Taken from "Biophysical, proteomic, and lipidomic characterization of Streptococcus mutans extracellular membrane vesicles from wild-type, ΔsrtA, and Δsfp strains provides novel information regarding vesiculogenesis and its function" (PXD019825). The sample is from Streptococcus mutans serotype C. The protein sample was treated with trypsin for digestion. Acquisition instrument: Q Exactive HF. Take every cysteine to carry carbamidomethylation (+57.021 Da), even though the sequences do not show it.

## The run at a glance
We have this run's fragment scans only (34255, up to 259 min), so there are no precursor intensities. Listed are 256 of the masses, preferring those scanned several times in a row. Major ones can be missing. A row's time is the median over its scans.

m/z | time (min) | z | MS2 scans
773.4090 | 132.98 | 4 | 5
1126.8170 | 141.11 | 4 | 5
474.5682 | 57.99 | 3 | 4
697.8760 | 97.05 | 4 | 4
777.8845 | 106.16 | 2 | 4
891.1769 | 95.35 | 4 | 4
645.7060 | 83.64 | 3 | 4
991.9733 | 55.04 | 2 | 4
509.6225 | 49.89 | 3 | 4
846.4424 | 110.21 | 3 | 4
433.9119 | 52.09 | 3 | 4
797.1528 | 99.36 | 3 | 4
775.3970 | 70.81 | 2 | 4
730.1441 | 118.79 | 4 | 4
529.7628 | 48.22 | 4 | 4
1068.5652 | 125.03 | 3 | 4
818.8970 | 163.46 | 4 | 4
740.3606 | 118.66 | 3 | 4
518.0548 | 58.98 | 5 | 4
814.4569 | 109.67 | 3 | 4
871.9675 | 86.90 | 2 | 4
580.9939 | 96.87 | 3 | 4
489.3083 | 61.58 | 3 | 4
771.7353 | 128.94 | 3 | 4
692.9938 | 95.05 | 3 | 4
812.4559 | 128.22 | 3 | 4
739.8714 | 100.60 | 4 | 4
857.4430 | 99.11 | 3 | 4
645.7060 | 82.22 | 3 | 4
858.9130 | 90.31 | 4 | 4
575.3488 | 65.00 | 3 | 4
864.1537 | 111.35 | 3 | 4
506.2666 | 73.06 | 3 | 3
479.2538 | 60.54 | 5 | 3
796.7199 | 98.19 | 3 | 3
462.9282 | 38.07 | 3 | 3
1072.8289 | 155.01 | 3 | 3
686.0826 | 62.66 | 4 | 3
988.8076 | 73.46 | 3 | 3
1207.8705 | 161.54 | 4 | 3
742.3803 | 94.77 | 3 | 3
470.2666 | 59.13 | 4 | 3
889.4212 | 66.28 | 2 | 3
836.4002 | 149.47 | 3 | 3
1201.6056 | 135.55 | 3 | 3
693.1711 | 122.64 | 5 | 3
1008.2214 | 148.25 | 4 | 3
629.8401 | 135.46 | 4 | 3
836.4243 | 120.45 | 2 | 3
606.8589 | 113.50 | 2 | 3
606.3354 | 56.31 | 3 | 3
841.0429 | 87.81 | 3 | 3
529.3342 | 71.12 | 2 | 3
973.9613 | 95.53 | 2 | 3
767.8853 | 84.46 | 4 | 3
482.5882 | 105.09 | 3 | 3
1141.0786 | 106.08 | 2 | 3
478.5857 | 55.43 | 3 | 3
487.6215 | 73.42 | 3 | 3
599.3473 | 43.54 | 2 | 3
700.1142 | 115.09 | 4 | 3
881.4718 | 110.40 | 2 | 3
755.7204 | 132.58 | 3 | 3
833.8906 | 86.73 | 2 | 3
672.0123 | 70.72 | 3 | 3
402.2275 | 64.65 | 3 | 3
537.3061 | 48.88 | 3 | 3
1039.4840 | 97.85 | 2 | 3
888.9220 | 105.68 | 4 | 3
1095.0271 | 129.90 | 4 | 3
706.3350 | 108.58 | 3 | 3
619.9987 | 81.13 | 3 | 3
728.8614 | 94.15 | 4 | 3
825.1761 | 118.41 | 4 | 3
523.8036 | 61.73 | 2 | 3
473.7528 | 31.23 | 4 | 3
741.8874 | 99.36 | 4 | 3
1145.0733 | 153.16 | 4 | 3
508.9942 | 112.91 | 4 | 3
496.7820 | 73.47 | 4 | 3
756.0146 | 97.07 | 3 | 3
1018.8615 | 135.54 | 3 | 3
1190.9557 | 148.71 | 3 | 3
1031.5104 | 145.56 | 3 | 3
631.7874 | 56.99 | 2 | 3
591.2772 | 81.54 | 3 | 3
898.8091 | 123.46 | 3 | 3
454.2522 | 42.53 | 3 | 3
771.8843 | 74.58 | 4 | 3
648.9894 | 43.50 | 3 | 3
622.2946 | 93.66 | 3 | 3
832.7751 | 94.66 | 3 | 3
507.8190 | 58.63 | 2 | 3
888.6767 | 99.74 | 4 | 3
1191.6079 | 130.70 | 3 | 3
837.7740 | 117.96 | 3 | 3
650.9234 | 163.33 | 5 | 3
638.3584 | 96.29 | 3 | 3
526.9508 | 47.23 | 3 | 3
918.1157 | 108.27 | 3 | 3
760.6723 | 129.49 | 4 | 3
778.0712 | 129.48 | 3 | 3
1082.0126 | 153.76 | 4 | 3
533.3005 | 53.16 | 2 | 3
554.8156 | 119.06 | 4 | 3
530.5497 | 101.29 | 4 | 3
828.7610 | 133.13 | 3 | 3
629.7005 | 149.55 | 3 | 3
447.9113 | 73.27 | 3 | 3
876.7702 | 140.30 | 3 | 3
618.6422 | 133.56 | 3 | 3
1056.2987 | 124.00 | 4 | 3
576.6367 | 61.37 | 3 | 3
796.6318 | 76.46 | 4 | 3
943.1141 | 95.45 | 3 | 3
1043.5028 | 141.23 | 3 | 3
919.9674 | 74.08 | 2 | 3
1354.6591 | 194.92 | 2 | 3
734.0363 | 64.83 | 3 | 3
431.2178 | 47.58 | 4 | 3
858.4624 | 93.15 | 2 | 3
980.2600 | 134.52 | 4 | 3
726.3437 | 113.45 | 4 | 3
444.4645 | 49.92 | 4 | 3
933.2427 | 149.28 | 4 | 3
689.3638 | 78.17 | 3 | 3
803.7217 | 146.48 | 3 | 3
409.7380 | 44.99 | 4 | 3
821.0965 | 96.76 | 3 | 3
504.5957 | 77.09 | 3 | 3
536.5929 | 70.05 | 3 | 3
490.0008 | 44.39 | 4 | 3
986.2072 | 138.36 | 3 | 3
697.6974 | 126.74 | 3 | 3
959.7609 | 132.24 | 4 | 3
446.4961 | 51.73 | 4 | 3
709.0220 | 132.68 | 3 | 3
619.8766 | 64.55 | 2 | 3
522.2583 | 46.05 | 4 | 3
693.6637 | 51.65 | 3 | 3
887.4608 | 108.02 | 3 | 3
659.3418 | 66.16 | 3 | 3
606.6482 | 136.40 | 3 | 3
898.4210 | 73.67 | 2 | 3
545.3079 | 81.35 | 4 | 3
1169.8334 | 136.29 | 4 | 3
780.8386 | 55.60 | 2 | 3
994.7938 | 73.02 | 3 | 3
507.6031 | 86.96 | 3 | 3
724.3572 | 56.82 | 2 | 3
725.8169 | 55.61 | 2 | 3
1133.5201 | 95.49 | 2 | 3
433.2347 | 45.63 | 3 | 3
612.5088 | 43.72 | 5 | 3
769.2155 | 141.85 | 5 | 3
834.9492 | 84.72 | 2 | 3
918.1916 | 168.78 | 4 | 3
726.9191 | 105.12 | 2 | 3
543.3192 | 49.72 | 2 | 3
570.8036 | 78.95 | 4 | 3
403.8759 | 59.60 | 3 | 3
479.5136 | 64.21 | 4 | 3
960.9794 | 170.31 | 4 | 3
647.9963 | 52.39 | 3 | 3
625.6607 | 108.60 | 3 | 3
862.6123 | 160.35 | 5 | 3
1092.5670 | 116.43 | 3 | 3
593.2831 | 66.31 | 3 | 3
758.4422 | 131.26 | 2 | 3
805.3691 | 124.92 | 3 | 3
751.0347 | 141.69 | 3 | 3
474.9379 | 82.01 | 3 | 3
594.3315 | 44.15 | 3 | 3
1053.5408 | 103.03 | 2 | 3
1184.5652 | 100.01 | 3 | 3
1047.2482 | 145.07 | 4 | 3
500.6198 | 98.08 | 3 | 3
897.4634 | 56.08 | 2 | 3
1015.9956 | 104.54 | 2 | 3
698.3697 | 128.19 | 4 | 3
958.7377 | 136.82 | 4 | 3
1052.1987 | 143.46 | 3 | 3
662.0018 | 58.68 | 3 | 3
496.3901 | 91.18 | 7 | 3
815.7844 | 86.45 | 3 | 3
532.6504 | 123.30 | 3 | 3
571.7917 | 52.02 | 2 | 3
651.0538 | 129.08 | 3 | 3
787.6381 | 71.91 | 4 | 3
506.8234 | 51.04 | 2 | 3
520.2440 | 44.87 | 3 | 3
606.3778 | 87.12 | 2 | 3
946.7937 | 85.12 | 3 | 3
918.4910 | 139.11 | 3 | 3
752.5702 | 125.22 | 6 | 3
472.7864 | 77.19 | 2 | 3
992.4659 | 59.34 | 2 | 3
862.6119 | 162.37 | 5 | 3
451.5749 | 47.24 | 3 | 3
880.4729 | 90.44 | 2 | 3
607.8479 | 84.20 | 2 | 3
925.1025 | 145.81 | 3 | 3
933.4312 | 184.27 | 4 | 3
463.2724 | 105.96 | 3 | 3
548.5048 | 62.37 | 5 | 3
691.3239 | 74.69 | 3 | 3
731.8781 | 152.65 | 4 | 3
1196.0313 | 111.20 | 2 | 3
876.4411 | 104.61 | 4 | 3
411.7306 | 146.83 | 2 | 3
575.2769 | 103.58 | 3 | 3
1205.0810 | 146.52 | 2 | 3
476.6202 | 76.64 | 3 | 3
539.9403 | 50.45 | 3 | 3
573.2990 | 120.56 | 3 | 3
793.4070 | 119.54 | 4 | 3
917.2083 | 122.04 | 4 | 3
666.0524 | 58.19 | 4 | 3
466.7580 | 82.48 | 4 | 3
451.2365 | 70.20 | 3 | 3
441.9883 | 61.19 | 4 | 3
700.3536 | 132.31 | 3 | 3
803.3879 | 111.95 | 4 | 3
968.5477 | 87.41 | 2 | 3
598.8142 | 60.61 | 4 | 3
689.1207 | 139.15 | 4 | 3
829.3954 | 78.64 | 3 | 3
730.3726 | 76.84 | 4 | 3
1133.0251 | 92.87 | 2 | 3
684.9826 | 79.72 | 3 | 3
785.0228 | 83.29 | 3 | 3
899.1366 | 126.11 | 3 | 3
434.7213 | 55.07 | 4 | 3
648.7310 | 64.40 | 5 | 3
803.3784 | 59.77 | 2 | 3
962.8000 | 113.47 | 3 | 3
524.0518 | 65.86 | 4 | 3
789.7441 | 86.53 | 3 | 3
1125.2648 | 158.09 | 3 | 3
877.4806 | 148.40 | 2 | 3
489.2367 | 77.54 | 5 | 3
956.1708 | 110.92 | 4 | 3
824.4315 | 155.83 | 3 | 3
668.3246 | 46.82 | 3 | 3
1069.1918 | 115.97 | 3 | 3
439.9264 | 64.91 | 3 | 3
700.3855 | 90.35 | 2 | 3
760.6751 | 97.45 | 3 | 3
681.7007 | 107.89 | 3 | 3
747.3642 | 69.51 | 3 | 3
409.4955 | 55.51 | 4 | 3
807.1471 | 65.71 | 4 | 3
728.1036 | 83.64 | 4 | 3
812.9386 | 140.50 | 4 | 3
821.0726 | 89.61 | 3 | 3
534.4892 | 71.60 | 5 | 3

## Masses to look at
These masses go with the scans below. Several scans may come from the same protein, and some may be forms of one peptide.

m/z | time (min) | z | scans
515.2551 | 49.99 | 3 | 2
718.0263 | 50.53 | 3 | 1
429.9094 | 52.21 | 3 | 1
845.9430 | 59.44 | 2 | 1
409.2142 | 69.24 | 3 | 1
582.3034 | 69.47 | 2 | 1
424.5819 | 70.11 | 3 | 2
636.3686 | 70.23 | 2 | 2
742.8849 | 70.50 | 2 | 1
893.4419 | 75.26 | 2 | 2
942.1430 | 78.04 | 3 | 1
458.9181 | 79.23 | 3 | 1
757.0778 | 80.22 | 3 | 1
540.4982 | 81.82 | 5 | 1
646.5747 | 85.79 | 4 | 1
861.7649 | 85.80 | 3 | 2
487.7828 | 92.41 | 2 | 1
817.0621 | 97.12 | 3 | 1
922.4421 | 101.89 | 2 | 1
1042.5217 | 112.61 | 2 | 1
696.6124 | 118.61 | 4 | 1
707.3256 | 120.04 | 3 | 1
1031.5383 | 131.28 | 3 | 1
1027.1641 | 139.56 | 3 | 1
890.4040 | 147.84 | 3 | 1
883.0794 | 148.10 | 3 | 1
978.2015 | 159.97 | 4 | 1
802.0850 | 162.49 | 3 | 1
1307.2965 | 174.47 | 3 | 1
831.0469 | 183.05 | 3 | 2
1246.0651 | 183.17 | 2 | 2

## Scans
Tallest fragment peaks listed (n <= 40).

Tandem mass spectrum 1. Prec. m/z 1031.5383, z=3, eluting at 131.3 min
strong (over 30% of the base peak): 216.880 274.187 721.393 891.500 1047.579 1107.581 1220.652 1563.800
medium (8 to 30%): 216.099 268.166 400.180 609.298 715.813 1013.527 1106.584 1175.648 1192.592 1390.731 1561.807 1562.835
Matched peaks: 721.39 [y6] | 891.50 [y8 +GL] | 1047.58 [y10 +GV] | 1175.65 [y11 +Q] | 1390.73 [y14 +GAS] | 1192.59 [b12] | 216.10 [internal-GAS] | 268.17 [internal-LPG]
Proposed sequence: TKSGDSFAVADLPGLIEGASQGVGLGTQFLR selected as M+1
Match probability: 60%
Lower-ranked matches: something else (40%)
From: GTPase Obg (obg, Q8DUU2), if the peptide is right

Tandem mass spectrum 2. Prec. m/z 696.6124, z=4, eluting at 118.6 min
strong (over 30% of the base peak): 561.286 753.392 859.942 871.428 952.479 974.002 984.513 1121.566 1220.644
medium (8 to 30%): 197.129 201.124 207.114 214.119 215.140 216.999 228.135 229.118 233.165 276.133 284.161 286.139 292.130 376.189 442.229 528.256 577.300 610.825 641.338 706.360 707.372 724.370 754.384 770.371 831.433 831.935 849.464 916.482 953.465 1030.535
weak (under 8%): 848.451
Matched peaks: 528.26 [y4] | 641.34 [y5 +L] | 770.37 [y6 +E] | 871.43 [y7 +T] | 984.51 [y8 +I] | 1121.57 [y9 +H] | 561.29 [y9++] | 1220.64 [y10 +V] | 610.83 [y10++] | 753.39 [y13++ +DGL] | 831.43 [y15++ +GV] | 859.94 [y16++ +G] | 916.48 [y17++ +L] | 974.00 [y18++ +D] | 1030.54 [y19++ +I] | 215.14 [b2 +LT] | 577.30 [b6] | 724.37 [b7 +F] | 952.48 [b9 +ID] | 197.13 [b2-H2O] | 284.16 [b3-H2O] | 706.36 [b7-H2O] | 201.12 [internal-LS] | 214.12 [internal-GGV] | 228.14 [internal-LGG] | 229.12 [internal-ID] | 276.13 [internal-FGA] | 286.14 [internal-DLG] | 292.13 [internal-SFG] | 376.19 [internal-FID]
Proposed sequence: LTSFGAFIDLGGVDGLVHITELSHER
Match probability: 99%
From: 30S ribosomal protein S1 (rpsA, A0AAX1K3H4)

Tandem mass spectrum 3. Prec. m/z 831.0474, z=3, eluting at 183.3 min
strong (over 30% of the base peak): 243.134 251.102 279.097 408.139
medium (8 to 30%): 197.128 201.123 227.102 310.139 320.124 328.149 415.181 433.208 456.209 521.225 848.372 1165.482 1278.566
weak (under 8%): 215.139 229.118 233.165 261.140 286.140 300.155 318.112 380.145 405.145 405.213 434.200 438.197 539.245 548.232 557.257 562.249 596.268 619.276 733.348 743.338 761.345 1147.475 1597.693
Matched peaks: 261.14 [y2 +EL] | 279.10 [b2 +DY] | 408.14 [b3 +E] | 521.23 [b4 +L] | 848.37 [b7 +PET] | 243.13 [y2-H2O] | 251.10 [a2] | 380.15 [a3] | 201.12 [internal-DL-CO] | 227.10 [internal-PE] | 229.12 [internal-DL] | 286.14 [internal-GDI] | 300.16 [internal-ADL] | 310.14 [internal-PET-H2O] | 318.11 [internal-MAD] | 320.12 [internal-FGD] | 328.15 [internal-PET] | 405.15 [internal-SMAD] | 415.18 [internal-GDIE] | 433.21 [internal-DLFG] | 434.20 [internal-QTGF] | 456.21 [internal-PETQ] | 557.26 [internal-PETQT]
Proposed sequence: DYELPETQTGFSMADLFGDIEL
Match probability: 60%
Lower-ranked matches: something else (40%)
From: 30S ribosomal protein S1 (rpsA, A0AAX1K3H4), if the peptide is right

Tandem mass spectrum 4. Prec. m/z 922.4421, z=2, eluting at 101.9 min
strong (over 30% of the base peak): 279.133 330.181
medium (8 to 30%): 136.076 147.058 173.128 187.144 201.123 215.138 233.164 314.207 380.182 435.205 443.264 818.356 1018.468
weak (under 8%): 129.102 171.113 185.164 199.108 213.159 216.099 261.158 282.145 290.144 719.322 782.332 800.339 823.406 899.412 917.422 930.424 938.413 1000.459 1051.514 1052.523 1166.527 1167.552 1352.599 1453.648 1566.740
Matched peaks: 261.16 [b2 +LF] | 1453.65 [b12] | 1566.74 [b13 +I] | 129.10 [y1-H2O] | 443.26 [b4-CH4SO] | 233.16 [a2]
Proposed sequence: LFVM[Oxidation]TNMERDEAIMK
Match probability: 25%
Lower-ranked matches: LFVMTNM[Oxidation]ERDEAIMK (15%); something else (60%)
From: GTPase Obg (obg, Q8DUU2), if the peptide is right

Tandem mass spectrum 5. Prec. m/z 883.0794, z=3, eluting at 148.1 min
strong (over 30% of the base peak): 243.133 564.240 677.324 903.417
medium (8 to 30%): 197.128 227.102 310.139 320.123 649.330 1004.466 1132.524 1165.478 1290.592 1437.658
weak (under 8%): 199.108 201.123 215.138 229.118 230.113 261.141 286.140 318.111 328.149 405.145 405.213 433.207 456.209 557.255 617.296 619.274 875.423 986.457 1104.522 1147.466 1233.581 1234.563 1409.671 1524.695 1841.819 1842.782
Matched peaks: 261.14 [y2 +EL] | 564.24 [b4] | 677.32 [b5 +L] | 903.42 [b7 +PE] | 1004.47 [b8 +T] | 1132.52 [b9 +Q] | 1233.58 [b10 +T] | 617.30 [b10++] | 1290.59 [b11 +G] | 1437.66 [b12 +F] | 1524.70 [b13 +S] | 243.13 [y2-H2O] | 986.46 [b8-H2O] | 649.33 [a5] | 875.42 [a7] | 1104.52 [a9] | 1409.67 [a12] | 199.11 [internal-PE-CO] | 201.12 [internal-DL-CO] | 227.10 [internal-PE] | 229.12 [internal-DL] | 230.11 [internal-TQ] | 286.14 [internal-GDI] | 310.14 [internal-PET-H2O] | 318.11 [internal-MAD] | 320.12 [internal-FGD] | 328.15 [internal-PET] | 405.15 [internal-SMAD] | 433.21 [internal-DLFG] | 456.21 [internal-PETQ] | 557.26 [internal-PETQT]
Proposed sequence: RDYELPETQTGFSMADLFGDIEL
Match probability: 99%
From: 30S ribosomal protein S1 (rpsA, A0AAX1K3H4)

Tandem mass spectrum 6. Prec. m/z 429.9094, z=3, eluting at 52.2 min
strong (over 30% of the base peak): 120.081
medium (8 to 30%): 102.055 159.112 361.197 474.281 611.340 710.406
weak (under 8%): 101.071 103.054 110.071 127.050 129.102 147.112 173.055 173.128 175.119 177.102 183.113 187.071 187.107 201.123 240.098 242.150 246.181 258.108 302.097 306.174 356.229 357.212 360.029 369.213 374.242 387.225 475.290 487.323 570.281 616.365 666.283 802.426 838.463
Matched peaks: 147.11 [y1 +K] | 246.18 [y2 +V] | 374.24 [y3 +Q] | 487.32 [y4 +I] | 616.37 [y5 +E] | 802.43 [y7 +GE] | 187.11 [b2 +SV] | 387.23 [b4 +VT] | 129.10 [y1-H2O] | 356.23 [y3-H2O] | 357.21 [y3-NH3] | 369.21 [b4-H2O] | 159.11 [a2] | 101.07 [immonium Q] | 102.06 [immonium E]
Proposed sequence: SVVTVGEEIQVK
Match probability: 99%
From: 30S ribosomal protein S1 (rpsA, A0AAX1K3H4)
Probably mixed in: FGDEQVHIWR [z=3] - 175.12 [y1] | 361.20 [y2] | 474.28 [y3] | 611.34 [y4] | 710.41 [y5] | 838.46 [y6]

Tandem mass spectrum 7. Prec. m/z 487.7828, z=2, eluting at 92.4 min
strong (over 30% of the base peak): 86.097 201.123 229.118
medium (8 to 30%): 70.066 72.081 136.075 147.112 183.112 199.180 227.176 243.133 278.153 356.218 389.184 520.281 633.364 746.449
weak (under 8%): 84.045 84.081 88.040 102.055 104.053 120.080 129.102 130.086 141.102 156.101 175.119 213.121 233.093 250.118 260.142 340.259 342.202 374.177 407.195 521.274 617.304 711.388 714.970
Matched peaks: 147.11 [y1 +K] | 278.15 [y2 +M] | 407.20 [y3 +E] | 520.28 [y4 +L] | 633.36 [y5 +L] | 746.45 [y6 +L] | 229.12 [b2 +DL] | 342.20 [b3 +L] | 129.10 [y1-H2O] | 130.09 [y1-NH3] | 260.14 [y2-H2O] | 389.18 [y3-H2O] | 88.04 [a1] | 201.12 [a2] | 199.18 [internal-LL-CO] | 227.18 [internal-LL] | 243.13 [internal-LE] | 340.26 [internal-LLL] | 356.22 [internal-LLE] | 374.18 [internal-LEM] | 84.05 [immonium E-H2O] | 84.08 [immonium K-NH3] | 86.10 [immonium L/I] | 102.06 [immonium E] | 104.05 [immonium M]
Proposed sequence: DLLLLEMK
Match probability: 99%
From: Cell division protein DivIB (ftsQ, Q8DVE1)

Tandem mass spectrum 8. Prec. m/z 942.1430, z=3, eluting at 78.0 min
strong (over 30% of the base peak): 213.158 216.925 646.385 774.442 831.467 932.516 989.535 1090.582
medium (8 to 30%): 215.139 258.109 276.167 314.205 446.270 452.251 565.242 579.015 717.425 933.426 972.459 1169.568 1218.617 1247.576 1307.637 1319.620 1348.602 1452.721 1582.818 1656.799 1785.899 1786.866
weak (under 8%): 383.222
Matched peaks: 276.17 [y2 +TR] | 446.27 [y4 +AV] | 646.39 [y6 +SL] | 717.43 [y7 +A] | 774.44 [y8 +G] | 831.47 [y9 +G] | 932.52 [y10 +T] | 989.54 [y11 +G] | 1090.58 [y12 +T] | 1452.72 [y15 +SFQ] | 1785.90 [y18 +EGF] | 213.16 [b2 +VI] | 314.21 [b3 +T] | 1247.58 [y24-NH3++] | 383.22 [b4-H2O] | 215.14 [internal-IT]
Proposed sequence: VITSSPYYKEGFSFQTGTGGASLAVTR
Match probability: 99%
From: Citrate lyase alpha chain (cilA, Q8DUC1)

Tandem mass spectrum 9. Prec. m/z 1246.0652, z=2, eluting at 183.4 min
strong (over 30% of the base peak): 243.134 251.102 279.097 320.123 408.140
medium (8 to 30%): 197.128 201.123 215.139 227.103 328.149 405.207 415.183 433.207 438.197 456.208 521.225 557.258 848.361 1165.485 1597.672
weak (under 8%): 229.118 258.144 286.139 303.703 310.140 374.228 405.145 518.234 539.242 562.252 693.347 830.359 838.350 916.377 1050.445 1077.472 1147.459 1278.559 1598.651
Compared with scan 5, the neutral mass is about 156.10 Da lighter. Moved by the same mass: that scan's b4 to 408.14 (b3 here), b5 to 521.23 (b4 here), b8 to 848.36 (b7 here), b10 to 1077.47 (b9 here).
Matched peaks: 374.23 [y3 +IEL] | 693.35 [y6 +FGD] | 279.10 [b2 +DY] | 408.14 [b3 +E] | 521.23 [b4 +L] | 848.36 [b7 +PET] | 1077.47 [b9 +QT] | 243.13 [y2-H2O] | 830.36 [b7-H2O] | 251.10 [a2] | 201.12 [internal-DL-CO] | 227.10 [internal-PE] | 229.12 [internal-DL] | 286.14 [internal-GDI] | 310.14 [internal-PET-H2O] | 320.12 [internal-FGD] | 328.15 [internal-PET] | 405.15 [internal-SMAD] | 415.18 [internal-GDIE] | 433.21 [internal-DLFG] | 456.21 [internal-PETQ] | 557.26 [internal-PETQT]
Proposed sequence: DYELPETQTGFSMADLFGDIEL
Match probability: 90%
From: 30S ribosomal protein S1 (rpsA, A0AAX1K3H4)

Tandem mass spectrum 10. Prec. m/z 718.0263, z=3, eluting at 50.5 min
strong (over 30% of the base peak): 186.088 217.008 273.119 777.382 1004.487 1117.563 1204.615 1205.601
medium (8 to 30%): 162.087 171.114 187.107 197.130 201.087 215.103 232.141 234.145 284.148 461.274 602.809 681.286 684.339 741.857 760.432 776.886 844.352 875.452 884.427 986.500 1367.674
Matched peaks: 234.15 [y2 +SK] | 461.27 [y4 +NI] | 760.43 [y7 +GNK] | 875.45 [y8 +D] | 1004.49 [y9 +E] | 1117.56 [y10 +L] | 1204.62 [y11 +S] | 602.81 [y11++] | 1367.67 [y12 +Y] | 684.34 [y12++] | 776.89 [y14++ +AN] | 273.12 [b3 +SGQ] | 986.50 [y9-H2O] | 171.11 [internal-VA] | 186.09 [internal-GQ] | 187.11 [internal-DV-CO] | 215.10 [internal-DV] | 777.38 [y14++ isotope]
Proposed sequence: SGQIDVANYSLEDGNKNISK
Match probability: 90%
From: Transporter substrate-binding domain-containing protein (IGS65_002235, A0AAX1K3N5)

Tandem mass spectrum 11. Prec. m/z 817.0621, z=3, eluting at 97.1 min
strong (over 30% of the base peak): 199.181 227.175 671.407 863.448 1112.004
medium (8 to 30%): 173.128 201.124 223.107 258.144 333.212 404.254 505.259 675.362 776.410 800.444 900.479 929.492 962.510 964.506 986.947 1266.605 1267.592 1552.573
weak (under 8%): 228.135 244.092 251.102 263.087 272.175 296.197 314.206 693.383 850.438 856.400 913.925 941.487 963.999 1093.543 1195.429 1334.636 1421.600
Matched peaks: 333.21 [y3 +SVK] | 404.25 [y4 +A] | 671.41 [y7 +PAV] | 800.44 [y8 +E] | 929.49 [y9 +E] | 1266.61 [y12 +SE[Cation:Na]V] | 986.95 [y18++] | 1112.00 [y20++ +SY] | 227.18 [b2 +II] | 314.21 [b3 +S] | 1421.60 [b12] | 296.20 [b3-H2O] | 199.18 [a2] | 173.13 [internal-IS-CO] | 201.12 [internal-IS] | 223.11 [internal-SY-CO] | 251.10 [internal-SY] | 258.14 [internal-VAS]
Proposed sequence: IISYFDTDEVSEVEEPAVASVK and a sodium ion in place of a proton (+21.982 Da), position not fixed by the fragments
Match probability: 40%
Lower-ranked matches: something else (60%)
From: Cell division protein SepF (sepF, Q8DVD7), if the peptide is right

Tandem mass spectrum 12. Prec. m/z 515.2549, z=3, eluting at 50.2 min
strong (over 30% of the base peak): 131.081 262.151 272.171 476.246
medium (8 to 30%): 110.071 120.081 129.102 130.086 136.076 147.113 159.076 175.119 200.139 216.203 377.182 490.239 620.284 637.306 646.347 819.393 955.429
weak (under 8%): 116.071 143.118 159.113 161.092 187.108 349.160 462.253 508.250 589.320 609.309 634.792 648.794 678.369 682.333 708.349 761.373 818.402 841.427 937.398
Matched peaks: 175.12 [y1 +R] | 262.15 [y2 +S] | 377.18 [y3 +D] | 476.25 [y4 +V] | 589.32 [y5 +I] | 646.35 [y6 +G] | 761.37 [y7 +D] | 818.40 [y8 +G] | 508.25 [b5] | 955.43 [b10] | 490.24 [b5-H2O] | 637.31 [b6-H2O] | 708.35 [b7-H2O] | 937.40 [b10-H2O] | 110.07 [immonium H] | 120.08 [immonium F]
Proposed sequence: EAGHLFAGDGIVDSR
Match probability: 99%
From: Dienelactone hydrolase family protein (IGS65_000375, A0AAX1K3P4)

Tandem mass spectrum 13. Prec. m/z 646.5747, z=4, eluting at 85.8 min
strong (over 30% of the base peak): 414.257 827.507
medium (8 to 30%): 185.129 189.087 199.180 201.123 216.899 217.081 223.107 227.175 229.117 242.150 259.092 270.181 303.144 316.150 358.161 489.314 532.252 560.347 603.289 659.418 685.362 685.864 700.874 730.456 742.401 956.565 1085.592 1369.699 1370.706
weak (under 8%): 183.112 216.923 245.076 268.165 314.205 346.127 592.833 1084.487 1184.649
Matched peaks: 489.31 [y4] | 560.35 [y5 +A] | 659.42 [y6 +V] | 730.46 [y7 +A] | 827.51 [y8 +P] | 414.26 [y8++] | 1085.59 [y10 +EE] | 1184.65 [y11 +V] | 592.83 [y11++] | 700.87 [y13++ +SE] | 227.18 [b2 +II] | 314.21 [b3 +S] | 1084.49 [b9] | 199.18 [a2] | 183.11 [internal-IS-H2O] | 189.09 [internal-DT-CO] | 201.12 [internal-IS] | 217.08 [internal-DT] | 229.12 [internal-EV] | 242.15 [internal-AVA] | 245.08 [internal-DE] | 259.09 [internal-EE] | 268.17 [internal-PAV] | 316.15 [internal-EVS] | 358.16 [internal-EVE]
Proposed sequence: IISYFDTDEVSEVEEPAVASVKR
Match probability: 99%
From: Cell division protein SepF (sepF, Q8DVD7)

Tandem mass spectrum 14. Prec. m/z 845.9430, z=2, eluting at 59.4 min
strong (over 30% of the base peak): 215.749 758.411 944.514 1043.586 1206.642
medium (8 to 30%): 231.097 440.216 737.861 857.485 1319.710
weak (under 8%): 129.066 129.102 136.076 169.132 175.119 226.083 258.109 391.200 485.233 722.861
Matched peaks: 175.12 [y1 +R] | 758.41 [y7] | 857.49 [y8 +V] | 944.51 [y9 +S] | 1043.59 [y10 +V] | 1206.64 [y11 +Y] | 1319.71 [y12 +L] | 129.07 [b2 +GA] | 258.11 [b3 +E] | 485.23 [b5 +NL] | 391.20 [internal-NLY] | 136.08 [immonium Y]
Proposed sequence: GAENLYVSVPQGTTVR
Match probability: 99%
From: GTPase Obg (obg, Q8DUU2)

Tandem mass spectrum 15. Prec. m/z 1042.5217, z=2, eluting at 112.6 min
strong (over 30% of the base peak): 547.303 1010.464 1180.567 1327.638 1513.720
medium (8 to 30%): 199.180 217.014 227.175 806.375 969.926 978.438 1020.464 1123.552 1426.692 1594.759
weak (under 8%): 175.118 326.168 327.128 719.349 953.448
Matched peaks: 175.12 [y1 +R] | 547.30 [y5] | 719.35 [y7 +GD] | 806.38 [y8 +S] | 953.45 [y9 +F] | 1010.46 [y10 +G] | 1123.55 [y11 +L] | 1180.57 [y12 +G] | 1327.64 [y13 +F] | 1426.69 [y14 +V] | 1513.72 [y15 +S] | 227.18 [b2 +LL] | 1594.76 [b16] | 199.18 [a2]
Proposed sequence: LLENTSVFGLGFSGDGAMLR
Match probability: 90%
From: Transmembrane protein (SMU_2064c, Q8DRZ1)

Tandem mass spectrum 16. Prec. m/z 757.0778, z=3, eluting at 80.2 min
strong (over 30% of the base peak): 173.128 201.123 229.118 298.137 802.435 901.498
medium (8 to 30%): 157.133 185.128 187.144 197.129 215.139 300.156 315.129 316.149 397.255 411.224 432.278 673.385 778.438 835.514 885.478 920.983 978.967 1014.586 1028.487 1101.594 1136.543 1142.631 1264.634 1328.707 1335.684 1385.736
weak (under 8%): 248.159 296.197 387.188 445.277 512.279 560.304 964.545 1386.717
Matched peaks: 397.26 [y3 +HIK] | 512.28 [y4 +D] | 835.51 [y7 +PLI] | 964.55 [y8 +E] | 1101.59 [y9 +H] | 1385.74 [y12 +ANV] | 885.48 [y16++] | 920.98 [y17++ +A] | 229.12 [b2 +DI] | 316.15 [b3 +S] | 298.14 [b3-H2O] | 411.22 [b4-H2O] | 201.12 [a2] | 157.13 [internal-IA-CO] | 185.13 [internal-IA]
Proposed sequence: DISIAPSSIANVHEPLIDHIK
Match probability: 99%
From: Citrate lyase alpha chain (cilA, Q8DUC1)

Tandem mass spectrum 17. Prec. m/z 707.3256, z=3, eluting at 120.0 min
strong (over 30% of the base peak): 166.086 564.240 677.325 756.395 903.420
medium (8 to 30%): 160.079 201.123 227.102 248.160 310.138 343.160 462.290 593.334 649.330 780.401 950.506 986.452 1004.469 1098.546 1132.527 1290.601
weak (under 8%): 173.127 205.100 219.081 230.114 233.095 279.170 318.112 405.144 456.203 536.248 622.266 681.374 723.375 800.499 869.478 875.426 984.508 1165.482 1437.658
Compared with scan 5, the neutral mass is about 527.26 Da lighter. Recurring here: that scan's b4, b5, b7, b8, b9, b11 and b12.
Matched peaks: 166.09 [y1 +F] | 279.17 [y2 +L] | 564.24 [b4] | 677.33 [b5 +L] | 903.42 [b7 +PE] | 1004.47 [b8 +T] | 1132.53 [b9 +Q] | 1290.60 [b11 +TG] | 1437.66 [b12 +F] | 986.45 [b8-H2O] | 536.25 [a4] | 649.33 [a5] | 875.43 [a7] | 219.08 [internal-SM] | 227.10 [internal-PE] | 230.11 [internal-TQ] | 318.11 [internal-MAD] | 405.14 [internal-SMAD]
Proposed sequence: RDYELPETQTGFSMADLF
Match probability: 99%
From: 30S ribosomal protein S1 (rpsA, A0AAX1K3H4)

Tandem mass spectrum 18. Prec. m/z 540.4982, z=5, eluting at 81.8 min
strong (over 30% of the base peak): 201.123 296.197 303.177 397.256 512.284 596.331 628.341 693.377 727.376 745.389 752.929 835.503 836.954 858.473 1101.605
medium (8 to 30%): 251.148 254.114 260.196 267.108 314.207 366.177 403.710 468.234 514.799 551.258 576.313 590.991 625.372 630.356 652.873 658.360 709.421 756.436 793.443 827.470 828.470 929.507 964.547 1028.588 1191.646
Against scan 16, this peptide measures about 429.24 Da heavier. Shared peaks include scan 16's y3, y4, y7, y8 and y9. Moved by the same mass: scan 16's b2 to 658.36 (b6 here), b3 to 745.39 (b7 here).
Matched peaks: 260.20 [y2 +IK] | 397.26 [y3 +H] | 512.28 [y4 +D] | 625.37 [y5 +I] | 835.50 [y7 +PL] | 964.55 [y8 +E] | 1101.61 [y9 +H] | 693.38 [y12++ +ANV] | 793.44 [y14++ +SI] | 836.95 [y15++ +S] | 658.36 [b6] | 745.39 [b7 +S] | 858.47 [b8 +I] | 929.51 [b9 +A] | 727.38 [b7-H2O] | 201.12 [internal-IS] | 251.15 [internal-HI] | 267.11 [internal-HE] | 296.20 [internal-ISI-H2O] | 314.21 [internal-ISI] | 366.18 [internal-VHE] | 576.31 [internal-PLIDH]
Proposed sequence: MGIKDISIAPSSIANVHEPLIDHIK
Match probability: 99%
From: Citrate lyase alpha chain (cilA, Q8DUC1)

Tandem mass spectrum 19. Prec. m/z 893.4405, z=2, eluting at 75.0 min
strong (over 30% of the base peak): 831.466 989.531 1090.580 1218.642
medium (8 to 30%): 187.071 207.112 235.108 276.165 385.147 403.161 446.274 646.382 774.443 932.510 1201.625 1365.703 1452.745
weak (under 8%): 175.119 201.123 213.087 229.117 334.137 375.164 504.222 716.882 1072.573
Compared with scan 8, this peptide measures about 1038.54 Da lighter. Recurring here: that scan's y4, y6, y8, y9, y10, y11, y12 and y15.
Matched peaks: 175.12 [y1 +R] | 276.17 [y2 +T] | 446.27 [y4 +AV] | 646.38 [y6 +SL] | 774.44 [y8 +GA] | 831.47 [y9 +G] | 932.51 [y10 +T] | 989.53 [y11 +G] | 1090.58 [y12 +T] | 1218.64 [y13 +Q] | 1365.70 [y14 +F] | 1452.75 [y15 +S] | 187.07 [b2 +EG] | 334.14 [b3 +F] | 1072.57 [y12-H2O] | 1201.63 [y13-NH3] | 403.16 [b4-H2O] | 201.12 [internal-SL] | 207.11 [internal-FS-CO] | 235.11 [internal-FS]
Proposed sequence: EGFSFQTGTGGASLAVTR
Match probability: 99%
From: Citrate lyase alpha chain (cilA, Q8DUC1)

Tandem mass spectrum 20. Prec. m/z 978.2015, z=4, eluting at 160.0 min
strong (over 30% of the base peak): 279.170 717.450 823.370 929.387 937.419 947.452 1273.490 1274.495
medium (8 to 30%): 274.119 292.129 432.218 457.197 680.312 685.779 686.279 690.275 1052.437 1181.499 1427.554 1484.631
Matched peaks: none
Proposed sequence: no peptide assigned

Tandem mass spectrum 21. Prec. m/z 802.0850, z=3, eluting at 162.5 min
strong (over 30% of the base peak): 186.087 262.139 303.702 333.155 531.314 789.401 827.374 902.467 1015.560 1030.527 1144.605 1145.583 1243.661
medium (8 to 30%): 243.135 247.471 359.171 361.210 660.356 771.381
Matched peaks: 262.14 [y2 +DK] | 361.21 [y3 +V] | 531.31 [y5 +GL] | 660.36 [y6 +E] | 789.40 [y7 +E] | 902.47 [y8 +L] | 1015.56 [y9 +L] | 1144.61 [y10 +E] | 1243.66 [y11 +V] | 186.09 [b2 +AN] | 333.16 [b3 +F] | 1030.53 [b11] | 771.38 [y7-H2O] | 243.14 [internal-EL]
Proposed sequence: ANFALGGITNAMVELLEEGLVDK
Match probability: 99%
From: Citrate lyase alpha chain (cilA, Q8DUC1)

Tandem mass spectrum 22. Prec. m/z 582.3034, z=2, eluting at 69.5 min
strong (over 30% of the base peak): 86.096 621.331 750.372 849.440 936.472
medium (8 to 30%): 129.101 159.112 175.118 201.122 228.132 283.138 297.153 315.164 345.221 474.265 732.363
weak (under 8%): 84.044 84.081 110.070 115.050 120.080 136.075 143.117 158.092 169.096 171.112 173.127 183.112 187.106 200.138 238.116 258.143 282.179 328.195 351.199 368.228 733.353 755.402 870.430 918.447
Matched peaks: 175.12 [y1 +R] | 345.22 [y3 +GL] | 474.27 [y4 +E] | 621.33 [y5 +F] | 750.37 [y6 +E] | 849.44 [y7 +V] | 936.47 [y8 +S] | 115.05 [b2 +GG] | 228.13 [b3 +L] | 315.16 [b4 +S] | 158.09 [y1-NH3] | 328.20 [y3-NH3] | 732.36 [y6-H2O] | 297.15 [b4-H2O] | 200.14 [a3] | 143.12 [internal-GL-CO] | 159.11 [internal-SV-CO] | 169.10 [internal-SV-H2O] | 171.11 [internal-GL] | 173.13 [internal-LS-CO] | 183.11 [internal-LS-H2O] | 187.11 [internal-SV] | 201.12 [internal-LS] | 258.14 [internal-GLS] | 84.04 [immonium E-H2O] | 86.10 [immonium L/I] | 120.08 [immonium F]
Proposed sequence: GGLSVEFEGLR
Match probability: 90%
From: 30S ribosomal protein S1 (rpsA, A0AAX1K3H4)

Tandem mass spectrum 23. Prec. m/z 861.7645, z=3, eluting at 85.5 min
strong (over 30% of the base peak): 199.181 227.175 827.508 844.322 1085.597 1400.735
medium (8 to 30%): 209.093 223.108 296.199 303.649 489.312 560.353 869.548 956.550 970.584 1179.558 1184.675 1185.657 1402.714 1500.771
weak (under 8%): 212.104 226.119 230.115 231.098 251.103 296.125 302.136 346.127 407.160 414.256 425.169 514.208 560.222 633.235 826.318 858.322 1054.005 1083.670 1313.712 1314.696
Same neutral mass as scan 13, in a different charge state and at about the same time. The peaks in common include that scan's b2, y4, y5, y8, y8++, y10 and y11.
Matched peaks: 489.31 [y4] | 560.35 [y5 +A] | 827.51 [y8 +PAV] | 414.26 [y8++] | 956.55 [y9 +E] | 1085.60 [y10 +E] | 1184.68 [y11 +V] | 1313.71 [y12 +E] | 1400.74 [y13 +S] | 1054.01 [y19++] | 227.18 [b2 +II] | 296.20 [b3-H2O] | 199.18 [a2] | 223.11 [internal-SY-CO] | 251.10 [internal-SY] | 346.13 [internal-TDE]
Proposed sequence: IISYFDTDEVSEVEEPAVASVKR
Match probability: 90%
From: Cell division protein SepF (sepF, Q8DVD7)

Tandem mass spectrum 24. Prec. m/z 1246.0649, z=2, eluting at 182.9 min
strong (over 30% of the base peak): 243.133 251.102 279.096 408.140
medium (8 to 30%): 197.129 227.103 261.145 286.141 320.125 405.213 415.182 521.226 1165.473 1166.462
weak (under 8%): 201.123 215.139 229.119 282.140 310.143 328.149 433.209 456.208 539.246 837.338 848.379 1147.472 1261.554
The same precursor as scan 9. The peaks in common include scan 9's b2, b3, b4 and b7.
Matched peaks: 261.15 [y2 +EL] | 279.10 [b2 +DY] | 408.14 [b3 +E] | 521.23 [b4 +L] | 848.38 [b7 +PET] | 243.13 [y2-H2O] | 251.10 [a2] | 201.12 [internal-DL-CO] | 227.10 [internal-PE] | 229.12 [internal-DL] | 286.14 [internal-GDI] | 310.14 [internal-PET-H2O] | 320.13 [internal-FGD] | 328.15 [internal-PET] | 415.18 [internal-GDIE] | 433.21 [internal-DLFG] | 456.21 [internal-PETQ]
Proposed sequence: DYELPETQTGFSMADLFGDIEL
Match probability: 60%
Lower-ranked matches: something else (40%)
From: 30S ribosomal protein S1 (rpsA, A0AAX1K3H4), if the peptide is right

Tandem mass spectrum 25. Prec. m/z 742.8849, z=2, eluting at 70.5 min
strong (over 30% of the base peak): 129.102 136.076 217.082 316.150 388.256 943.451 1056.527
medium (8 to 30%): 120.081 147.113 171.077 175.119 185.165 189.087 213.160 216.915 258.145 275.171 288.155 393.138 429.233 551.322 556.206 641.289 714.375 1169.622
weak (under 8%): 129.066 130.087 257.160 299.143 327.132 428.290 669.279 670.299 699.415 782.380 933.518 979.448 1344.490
Matched peaks: 147.11 [y1 +K] | 275.17 [y2 +Q] | 388.26 [y3 +L] | 551.32 [y4 +Y] | 714.38 [y5 +Y] | 943.45 [y7 +ND] | 1056.53 [y8 +I] | 1169.62 [y9 +I] | 217.08 [b2 +TD] | 316.15 [b3 +V] | 429.23 [b4 +I] | 129.10 [y1-H2O] | 130.09 [y1-NH3] | 257.16 [y2-H2O] | 258.15 [y2-NH3] | 189.09 [a2] | 288.16 [a3] | 185.17 [internal-VI-CO] | 213.16 [internal-VI] | 327.13 [internal-YY] | 393.14 [internal-NDY] | 556.21 [internal-NDYY] | 136.08 [immonium Y]
Proposed sequence: TDVIINDYYLQK
Match probability: 99%
From: Transporter substrate-binding domain-containing protein (IGS65_002235, A0AAX1K3N5)

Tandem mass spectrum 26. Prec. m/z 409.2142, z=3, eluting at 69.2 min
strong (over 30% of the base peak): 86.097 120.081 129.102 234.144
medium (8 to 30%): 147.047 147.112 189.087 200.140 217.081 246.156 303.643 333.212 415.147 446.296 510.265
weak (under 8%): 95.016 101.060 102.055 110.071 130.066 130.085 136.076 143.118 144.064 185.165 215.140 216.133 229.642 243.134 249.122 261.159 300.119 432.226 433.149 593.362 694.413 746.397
Matched peaks: 147.11 [y1 +K] | 234.14 [y2 +S] | 333.21 [y3 +V] | 446.30 [y4 +L] | 593.36 [y5 +F] | 694.41 [y6 +T] | 217.08 [b2 +DT] | 433.15 [b4 +DT] | 129.10 [y1-H2O] | 130.09 [y1-NH3] | 216.13 [y2-H2O] | 215.14 [y4-NH3++] | 415.15 [b4-H2O] | 189.09 [a2] | 249.12 [internal-TF] | 261.16 [internal-FL] | 86.10 [immonium L/I] | 120.08 [immonium F]
Proposed sequence: DTDTVTFLVSK
Match probability: 99%
From: 30S ribosomal protein S1 (rpsA, A0AAX1K3H4)

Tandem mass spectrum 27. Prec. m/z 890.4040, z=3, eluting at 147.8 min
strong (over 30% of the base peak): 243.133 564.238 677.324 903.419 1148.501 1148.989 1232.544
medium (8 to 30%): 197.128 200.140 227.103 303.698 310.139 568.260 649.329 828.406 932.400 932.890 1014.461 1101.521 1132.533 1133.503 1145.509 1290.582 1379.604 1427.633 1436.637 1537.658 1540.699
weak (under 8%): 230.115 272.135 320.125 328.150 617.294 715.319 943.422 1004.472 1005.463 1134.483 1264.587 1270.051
Compared with scan 5, the neutral mass is about 21.97 Da heavier. The peaks in common include that scan's b4, b5, b7, b8, b9, b10++ and b11.
Matched peaks: 568.26 [y5] | 715.32 [y6 +F] | 828.41 [y7 +L] | 943.42 [y8 +D] | 1014.46 [y9 +A] | 1145.51 [y10 +M] | 1232.54 [y11 +S] | 1379.60 [y12 +F] | 1436.64 [y13 +G] | 1537.66 [y14 +T] | 272.14 [b2 +RD] | 564.24 [b4 +YE] | 677.32 [b5 +L] | 903.42 [b7 +PE] | 1004.47 [b8 +T] | 1132.53 [b9 +Q] | 617.29 [b10++ +T] | 1290.58 [b11 +G] | 1148.50 [b20++] | 243.13 [y2-H2O] | 649.33 [a5] | 227.10 [internal-PE] | 230.12 [internal-TQ] | 310.14 [internal-PET-H2O] | 328.15 [internal-PET]
Proposed sequence: RDYELPETQTGFSMADLFGDIEL and a sodium ion in place of a proton (+21.982 Da), position not fixed by the fragments
Match probability: 90%
From: 30S ribosomal protein S1 (rpsA, A0AAX1K3H4)

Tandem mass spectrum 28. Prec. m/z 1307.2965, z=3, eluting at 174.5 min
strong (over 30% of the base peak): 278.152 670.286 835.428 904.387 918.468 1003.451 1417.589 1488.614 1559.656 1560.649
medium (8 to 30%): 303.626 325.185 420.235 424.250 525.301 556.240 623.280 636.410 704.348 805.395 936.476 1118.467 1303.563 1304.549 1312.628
Matched peaks: 278.15 [y2 +MK] | 556.24 [y4 +YD] | 670.29 [y5 +N] | 904.39 [y7 +SF] | 1003.45 [y8 +V] | 1118.47 [y9 +D] | 1303.56 [y11 +GQ] | 1417.59 [y12 +N] | 1488.61 [y13 +A] | 1559.66 [y14 +A] | 835.43 [b8] | 936.48 [b9 +T] | 704.35 [b7-H2O] | 918.47 [b9-H2O] | 325.19 [internal-PIN] | 424.25 [internal-PINV] | 1560.65 [y14 isotope]
Proposed sequence: VGASMYLLTPINVIVDAEEMTLAANGQDVSFNYDMK
Match probability: 90%
From: Cell division protein SepF (sepF, Q8DVD7)

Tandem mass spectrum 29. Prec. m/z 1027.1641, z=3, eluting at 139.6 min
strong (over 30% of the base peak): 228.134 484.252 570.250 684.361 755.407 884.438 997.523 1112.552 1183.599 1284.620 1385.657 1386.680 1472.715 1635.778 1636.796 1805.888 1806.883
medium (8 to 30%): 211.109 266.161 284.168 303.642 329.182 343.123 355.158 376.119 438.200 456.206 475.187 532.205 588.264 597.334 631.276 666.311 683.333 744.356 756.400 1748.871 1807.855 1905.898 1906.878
Matched peaks: 284.17 [y2 +HK] | 484.25 [y4 +AE] | 597.33 [y5 +I] | 684.36 [y6 +S] | 755.41 [y7 +A] | 884.44 [y8 +E] | 997.52 [y9 +I] | 1112.55 [y10 +D] | 1183.60 [y11 +A] | 1284.62 [y12 +T] | 1472.72 [y14 +ST] | 1635.78 [y15 +Y] | 1748.87 [y16 +I] | 1805.89 [y17 +G] | 228.13 [b2 +NL] | 329.18 [b3 +T] | 588.26 [b6 +DGS] | 266.16 [y2-H2O] | 211.11 [b2-NH3] | 570.25 [b6-H2O] | 683.33 [b7-H2O] | 376.12 [internal-DME] | 475.19 [internal-VDME] | 1806.88 [y17 isotope]
Proposed sequence: NLTDGSIVDMEVGIYSTTADIEASIAEHK
Match probability: 99%
From: Cell division protein DivIB (ftsQ, Q8DVE1)

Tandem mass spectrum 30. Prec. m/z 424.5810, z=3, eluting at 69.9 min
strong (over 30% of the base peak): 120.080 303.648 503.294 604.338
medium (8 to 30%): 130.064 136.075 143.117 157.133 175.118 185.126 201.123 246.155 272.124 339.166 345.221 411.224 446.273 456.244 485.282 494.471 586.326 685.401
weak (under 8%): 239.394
Matched peaks: 175.12 [y1 +R] | 246.16 [y2 +A] | 345.22 [y3 +V] | 446.27 [y4 +T] | 503.29 [y5 +G] | 604.34 [y6 +T] | 185.13 [b2 +LA] | 456.24 [b5 +VGD] | 485.28 [y5-H2O] | 586.33 [y6-H2O] | 685.40 [y7-H2O] | 157.13 [a2] | 201.12 [internal-VT] | 272.12 [internal-VGD]
Proposed sequence: LAVGDIVTGTVAR
Match probability: 99%
From: 30S ribosomal protein S1 (rpsA, A0AAX1K3H4)

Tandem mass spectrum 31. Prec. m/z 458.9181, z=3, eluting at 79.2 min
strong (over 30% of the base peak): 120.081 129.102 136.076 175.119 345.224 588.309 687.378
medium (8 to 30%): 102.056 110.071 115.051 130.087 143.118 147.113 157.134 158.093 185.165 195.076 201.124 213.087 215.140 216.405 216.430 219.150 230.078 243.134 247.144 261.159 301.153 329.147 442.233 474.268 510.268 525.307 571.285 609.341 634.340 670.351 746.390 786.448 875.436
Matched peaks: 175.12 [y1 +R] | 345.22 [y3 +GL] | 474.27 [y4 +E] | 588.31 [y5 +N] | 687.38 [y6 +V] | 786.45 [y7 +V] | 115.05 [b2 +GG] | 230.08 [b3 +D] | 329.15 [b4 +V] | 442.23 [b5 +I] | 158.09 [y1-NH3] | 571.29 [b6-H2O] | 670.35 [b7-H2O] | 301.15 [a4] | 219.15 [internal-FV-CO] | 247.14 [internal-FV] | 261.16 [internal-IF] | 102.06 [immonium E] | 120.08 [immonium F]
Proposed sequence: GGDVIFVVNEGLR
Match probability: 99%
From: GTPase Obg (obg, Q8DUU2)

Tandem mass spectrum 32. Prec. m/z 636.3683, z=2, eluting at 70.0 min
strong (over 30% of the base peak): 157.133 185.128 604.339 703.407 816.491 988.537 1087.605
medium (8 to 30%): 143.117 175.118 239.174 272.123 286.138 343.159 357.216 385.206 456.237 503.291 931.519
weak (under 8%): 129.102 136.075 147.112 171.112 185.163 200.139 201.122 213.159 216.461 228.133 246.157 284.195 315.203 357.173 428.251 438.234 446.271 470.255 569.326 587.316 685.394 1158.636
Same neutral mass as scan 30, at another charge and at about the same time. Recurring here: scan 30's b2, y1, y2, y4, y5 and y6.
Matched peaks: 175.12 [y1 +R] | 246.16 [y2 +A] | 446.27 [y4 +TV] | 503.29 [y5 +G] | 604.34 [y6 +T] | 703.41 [y7 +V] | 816.49 [y8 +I] | 931.52 [y9 +D] | 988.54 [y10 +G] | 1087.61 [y11 +V] | 1158.64 [y12 +A] | 185.13 [b2 +LA] | 284.20 [b3 +V] | 569.33 [b6 +GDI] | 587.32 [y6-NH3] | 685.39 [y7-H2O] | 438.23 [b5-H2O] | 157.13 [a2] | 143.12 [internal-AV-CO] | 171.11 [internal-AV] | 185.16 [internal-IV-CO] | 201.12 [internal-VT] | 213.16 [internal-IV] | 228.13 [internal-AVG] | 272.12 [internal-VGD] | 286.14 [internal-GDI] | 343.16 [internal-AVGD] | 385.21 [internal-VGDI]
Proposed sequence: LAVGDIVTGTVAR
Match probability: 99%
From: 30S ribosomal protein S1 (rpsA, A0AAX1K3H4)

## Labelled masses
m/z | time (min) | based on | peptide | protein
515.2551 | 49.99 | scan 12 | EAGHLFAGDGIVDSR | Dienelactone hydrolase family protein (A0AAX1K3P4)
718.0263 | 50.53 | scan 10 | SGQIDVANYSLEDGNKNISK | Transporter substrate-binding domain-containing protein (A0AAX1K3N5)
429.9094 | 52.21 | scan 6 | SVVTVGEEIQVK | rpsA
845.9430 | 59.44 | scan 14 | GAENLYVSVPQGTTVR | obg
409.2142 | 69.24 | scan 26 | DTDTVTFLVSK | rpsA
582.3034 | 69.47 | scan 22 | GGLSVEFEGLR | rpsA
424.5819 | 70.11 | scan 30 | LAVGDIVTGTVAR | rpsA
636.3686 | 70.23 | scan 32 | LAVGDIVTGTVAR | rpsA
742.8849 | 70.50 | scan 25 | TDVIINDYYLQK | Transporter substrate-binding domain-containing protein (A0AAX1K3N5)
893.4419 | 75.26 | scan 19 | EGFSFQTGTGGASLAVTR | cilA
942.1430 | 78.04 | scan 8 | VITSSPYYKEGFSFQTGTGGASLAVTR | cilA
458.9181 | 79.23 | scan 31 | GGDVIFVVNEGLR | obg
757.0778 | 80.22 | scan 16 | DISIAPSSIANVHEPLIDHIK | cilA
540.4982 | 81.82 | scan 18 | MGIKDISIAPSSIANVHEPLIDHIK | cilA
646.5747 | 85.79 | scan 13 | IISYFDTDEVSEVEEPAVASVKR | sepF
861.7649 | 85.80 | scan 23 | IISYFDTDEVSEVEEPAVASVKR | sepF
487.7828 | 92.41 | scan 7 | DLLLLEMK | ftsQ
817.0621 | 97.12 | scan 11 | IISYFDTDEVSEVEEPAVASVK and a sodium ion in place of a proton (+21.982 Da), position not fixed by the fragments (only a guess) | sepF, if the peptide is right
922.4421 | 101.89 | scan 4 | LFVM[Oxidation]TNMERDEAIMK (only a guess) | obg, if the peptide is right
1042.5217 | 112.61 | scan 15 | LLENTSVFGLGFSGDGAMLR | Transmembrane protein (Q8DRZ1)
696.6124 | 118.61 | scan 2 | LTSFGAFIDLGGVDGLVHITELSHER | rpsA
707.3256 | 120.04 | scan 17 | RDYELPETQTGFSMADLF | rpsA
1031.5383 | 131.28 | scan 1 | TKSGDSFAVADLPGLIEGASQGVGLGTQFLR selected as M+1 (uncertain) | obg, if the peptide is right
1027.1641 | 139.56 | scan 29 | NLTDGSIVDMEVGIYSTTADIEASIAEHK | ftsQ
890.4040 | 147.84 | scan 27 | RDYELPETQTGFSMADLFGDIEL with a sodium ion in place of a proton (+21.982 Da) (unlocalised) | rpsA
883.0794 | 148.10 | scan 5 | RDYELPETQTGFSMADLFGDIEL | rpsA
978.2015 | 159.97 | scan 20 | no label | -
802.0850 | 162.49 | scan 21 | ANFALGGITNAMVELLEEGLVDK | cilA
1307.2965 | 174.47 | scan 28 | VGASMYLLTPINVIVDAEEMTLAANGQDVSFNYDMK | sepF
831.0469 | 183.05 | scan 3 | DYELPETQTGFSMADLFGDIEL (uncertain) | rpsA, if the peptide is right
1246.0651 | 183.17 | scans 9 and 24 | DYELPETQTGFSMADLFGDIEL | rpsA

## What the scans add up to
- Scans 2, 5, 6, 9, 17, 22, 26, 27, 30 and 32: 8 peptides of 30S ribosomal protein S1 (rpsA, A0AAX1K3H4). These scans cover residues 80-90, 120-130, 191-229, 235-246 and 377-399 of its 399 residues. Scans 3 and 24 may belong here too.
- Scans 7 and 29: 2 peptides of Cell division protein DivIB (ftsQ, Q8DVE1). These scans cover residues 273-280 and 305-333 of its 374 residues.
- Scans 8, 16, 18, 19 and 21: 5 peptides of Citrate lyase alpha chain (cilA, Q8DUC1). These scans cover residues 90-114, 263-289 and 302-324 of its 511 residues.
- Scans 10 and 25: 2 peptides of Transporter substrate-binding domain-containing protein (IGS65_002235, A0AAX1K3N5). These scans cover residues 96-115 and 189-200 of its 283 residues.
- Scans 13, 23 and 28: 2 peptides of Cell division protein SepF (sepF, Q8DVD7). These scans cover residues 10-32 and 154-189 of its 191 residues. Scan 11 may belong here too.
- Scans 14 and 31: 2 peptides of GTPase Obg (obg, Q8DUU2). These scans cover residues 43-55 and 83-98 of its 436 residues. Scans 1 and 4 may belong here too.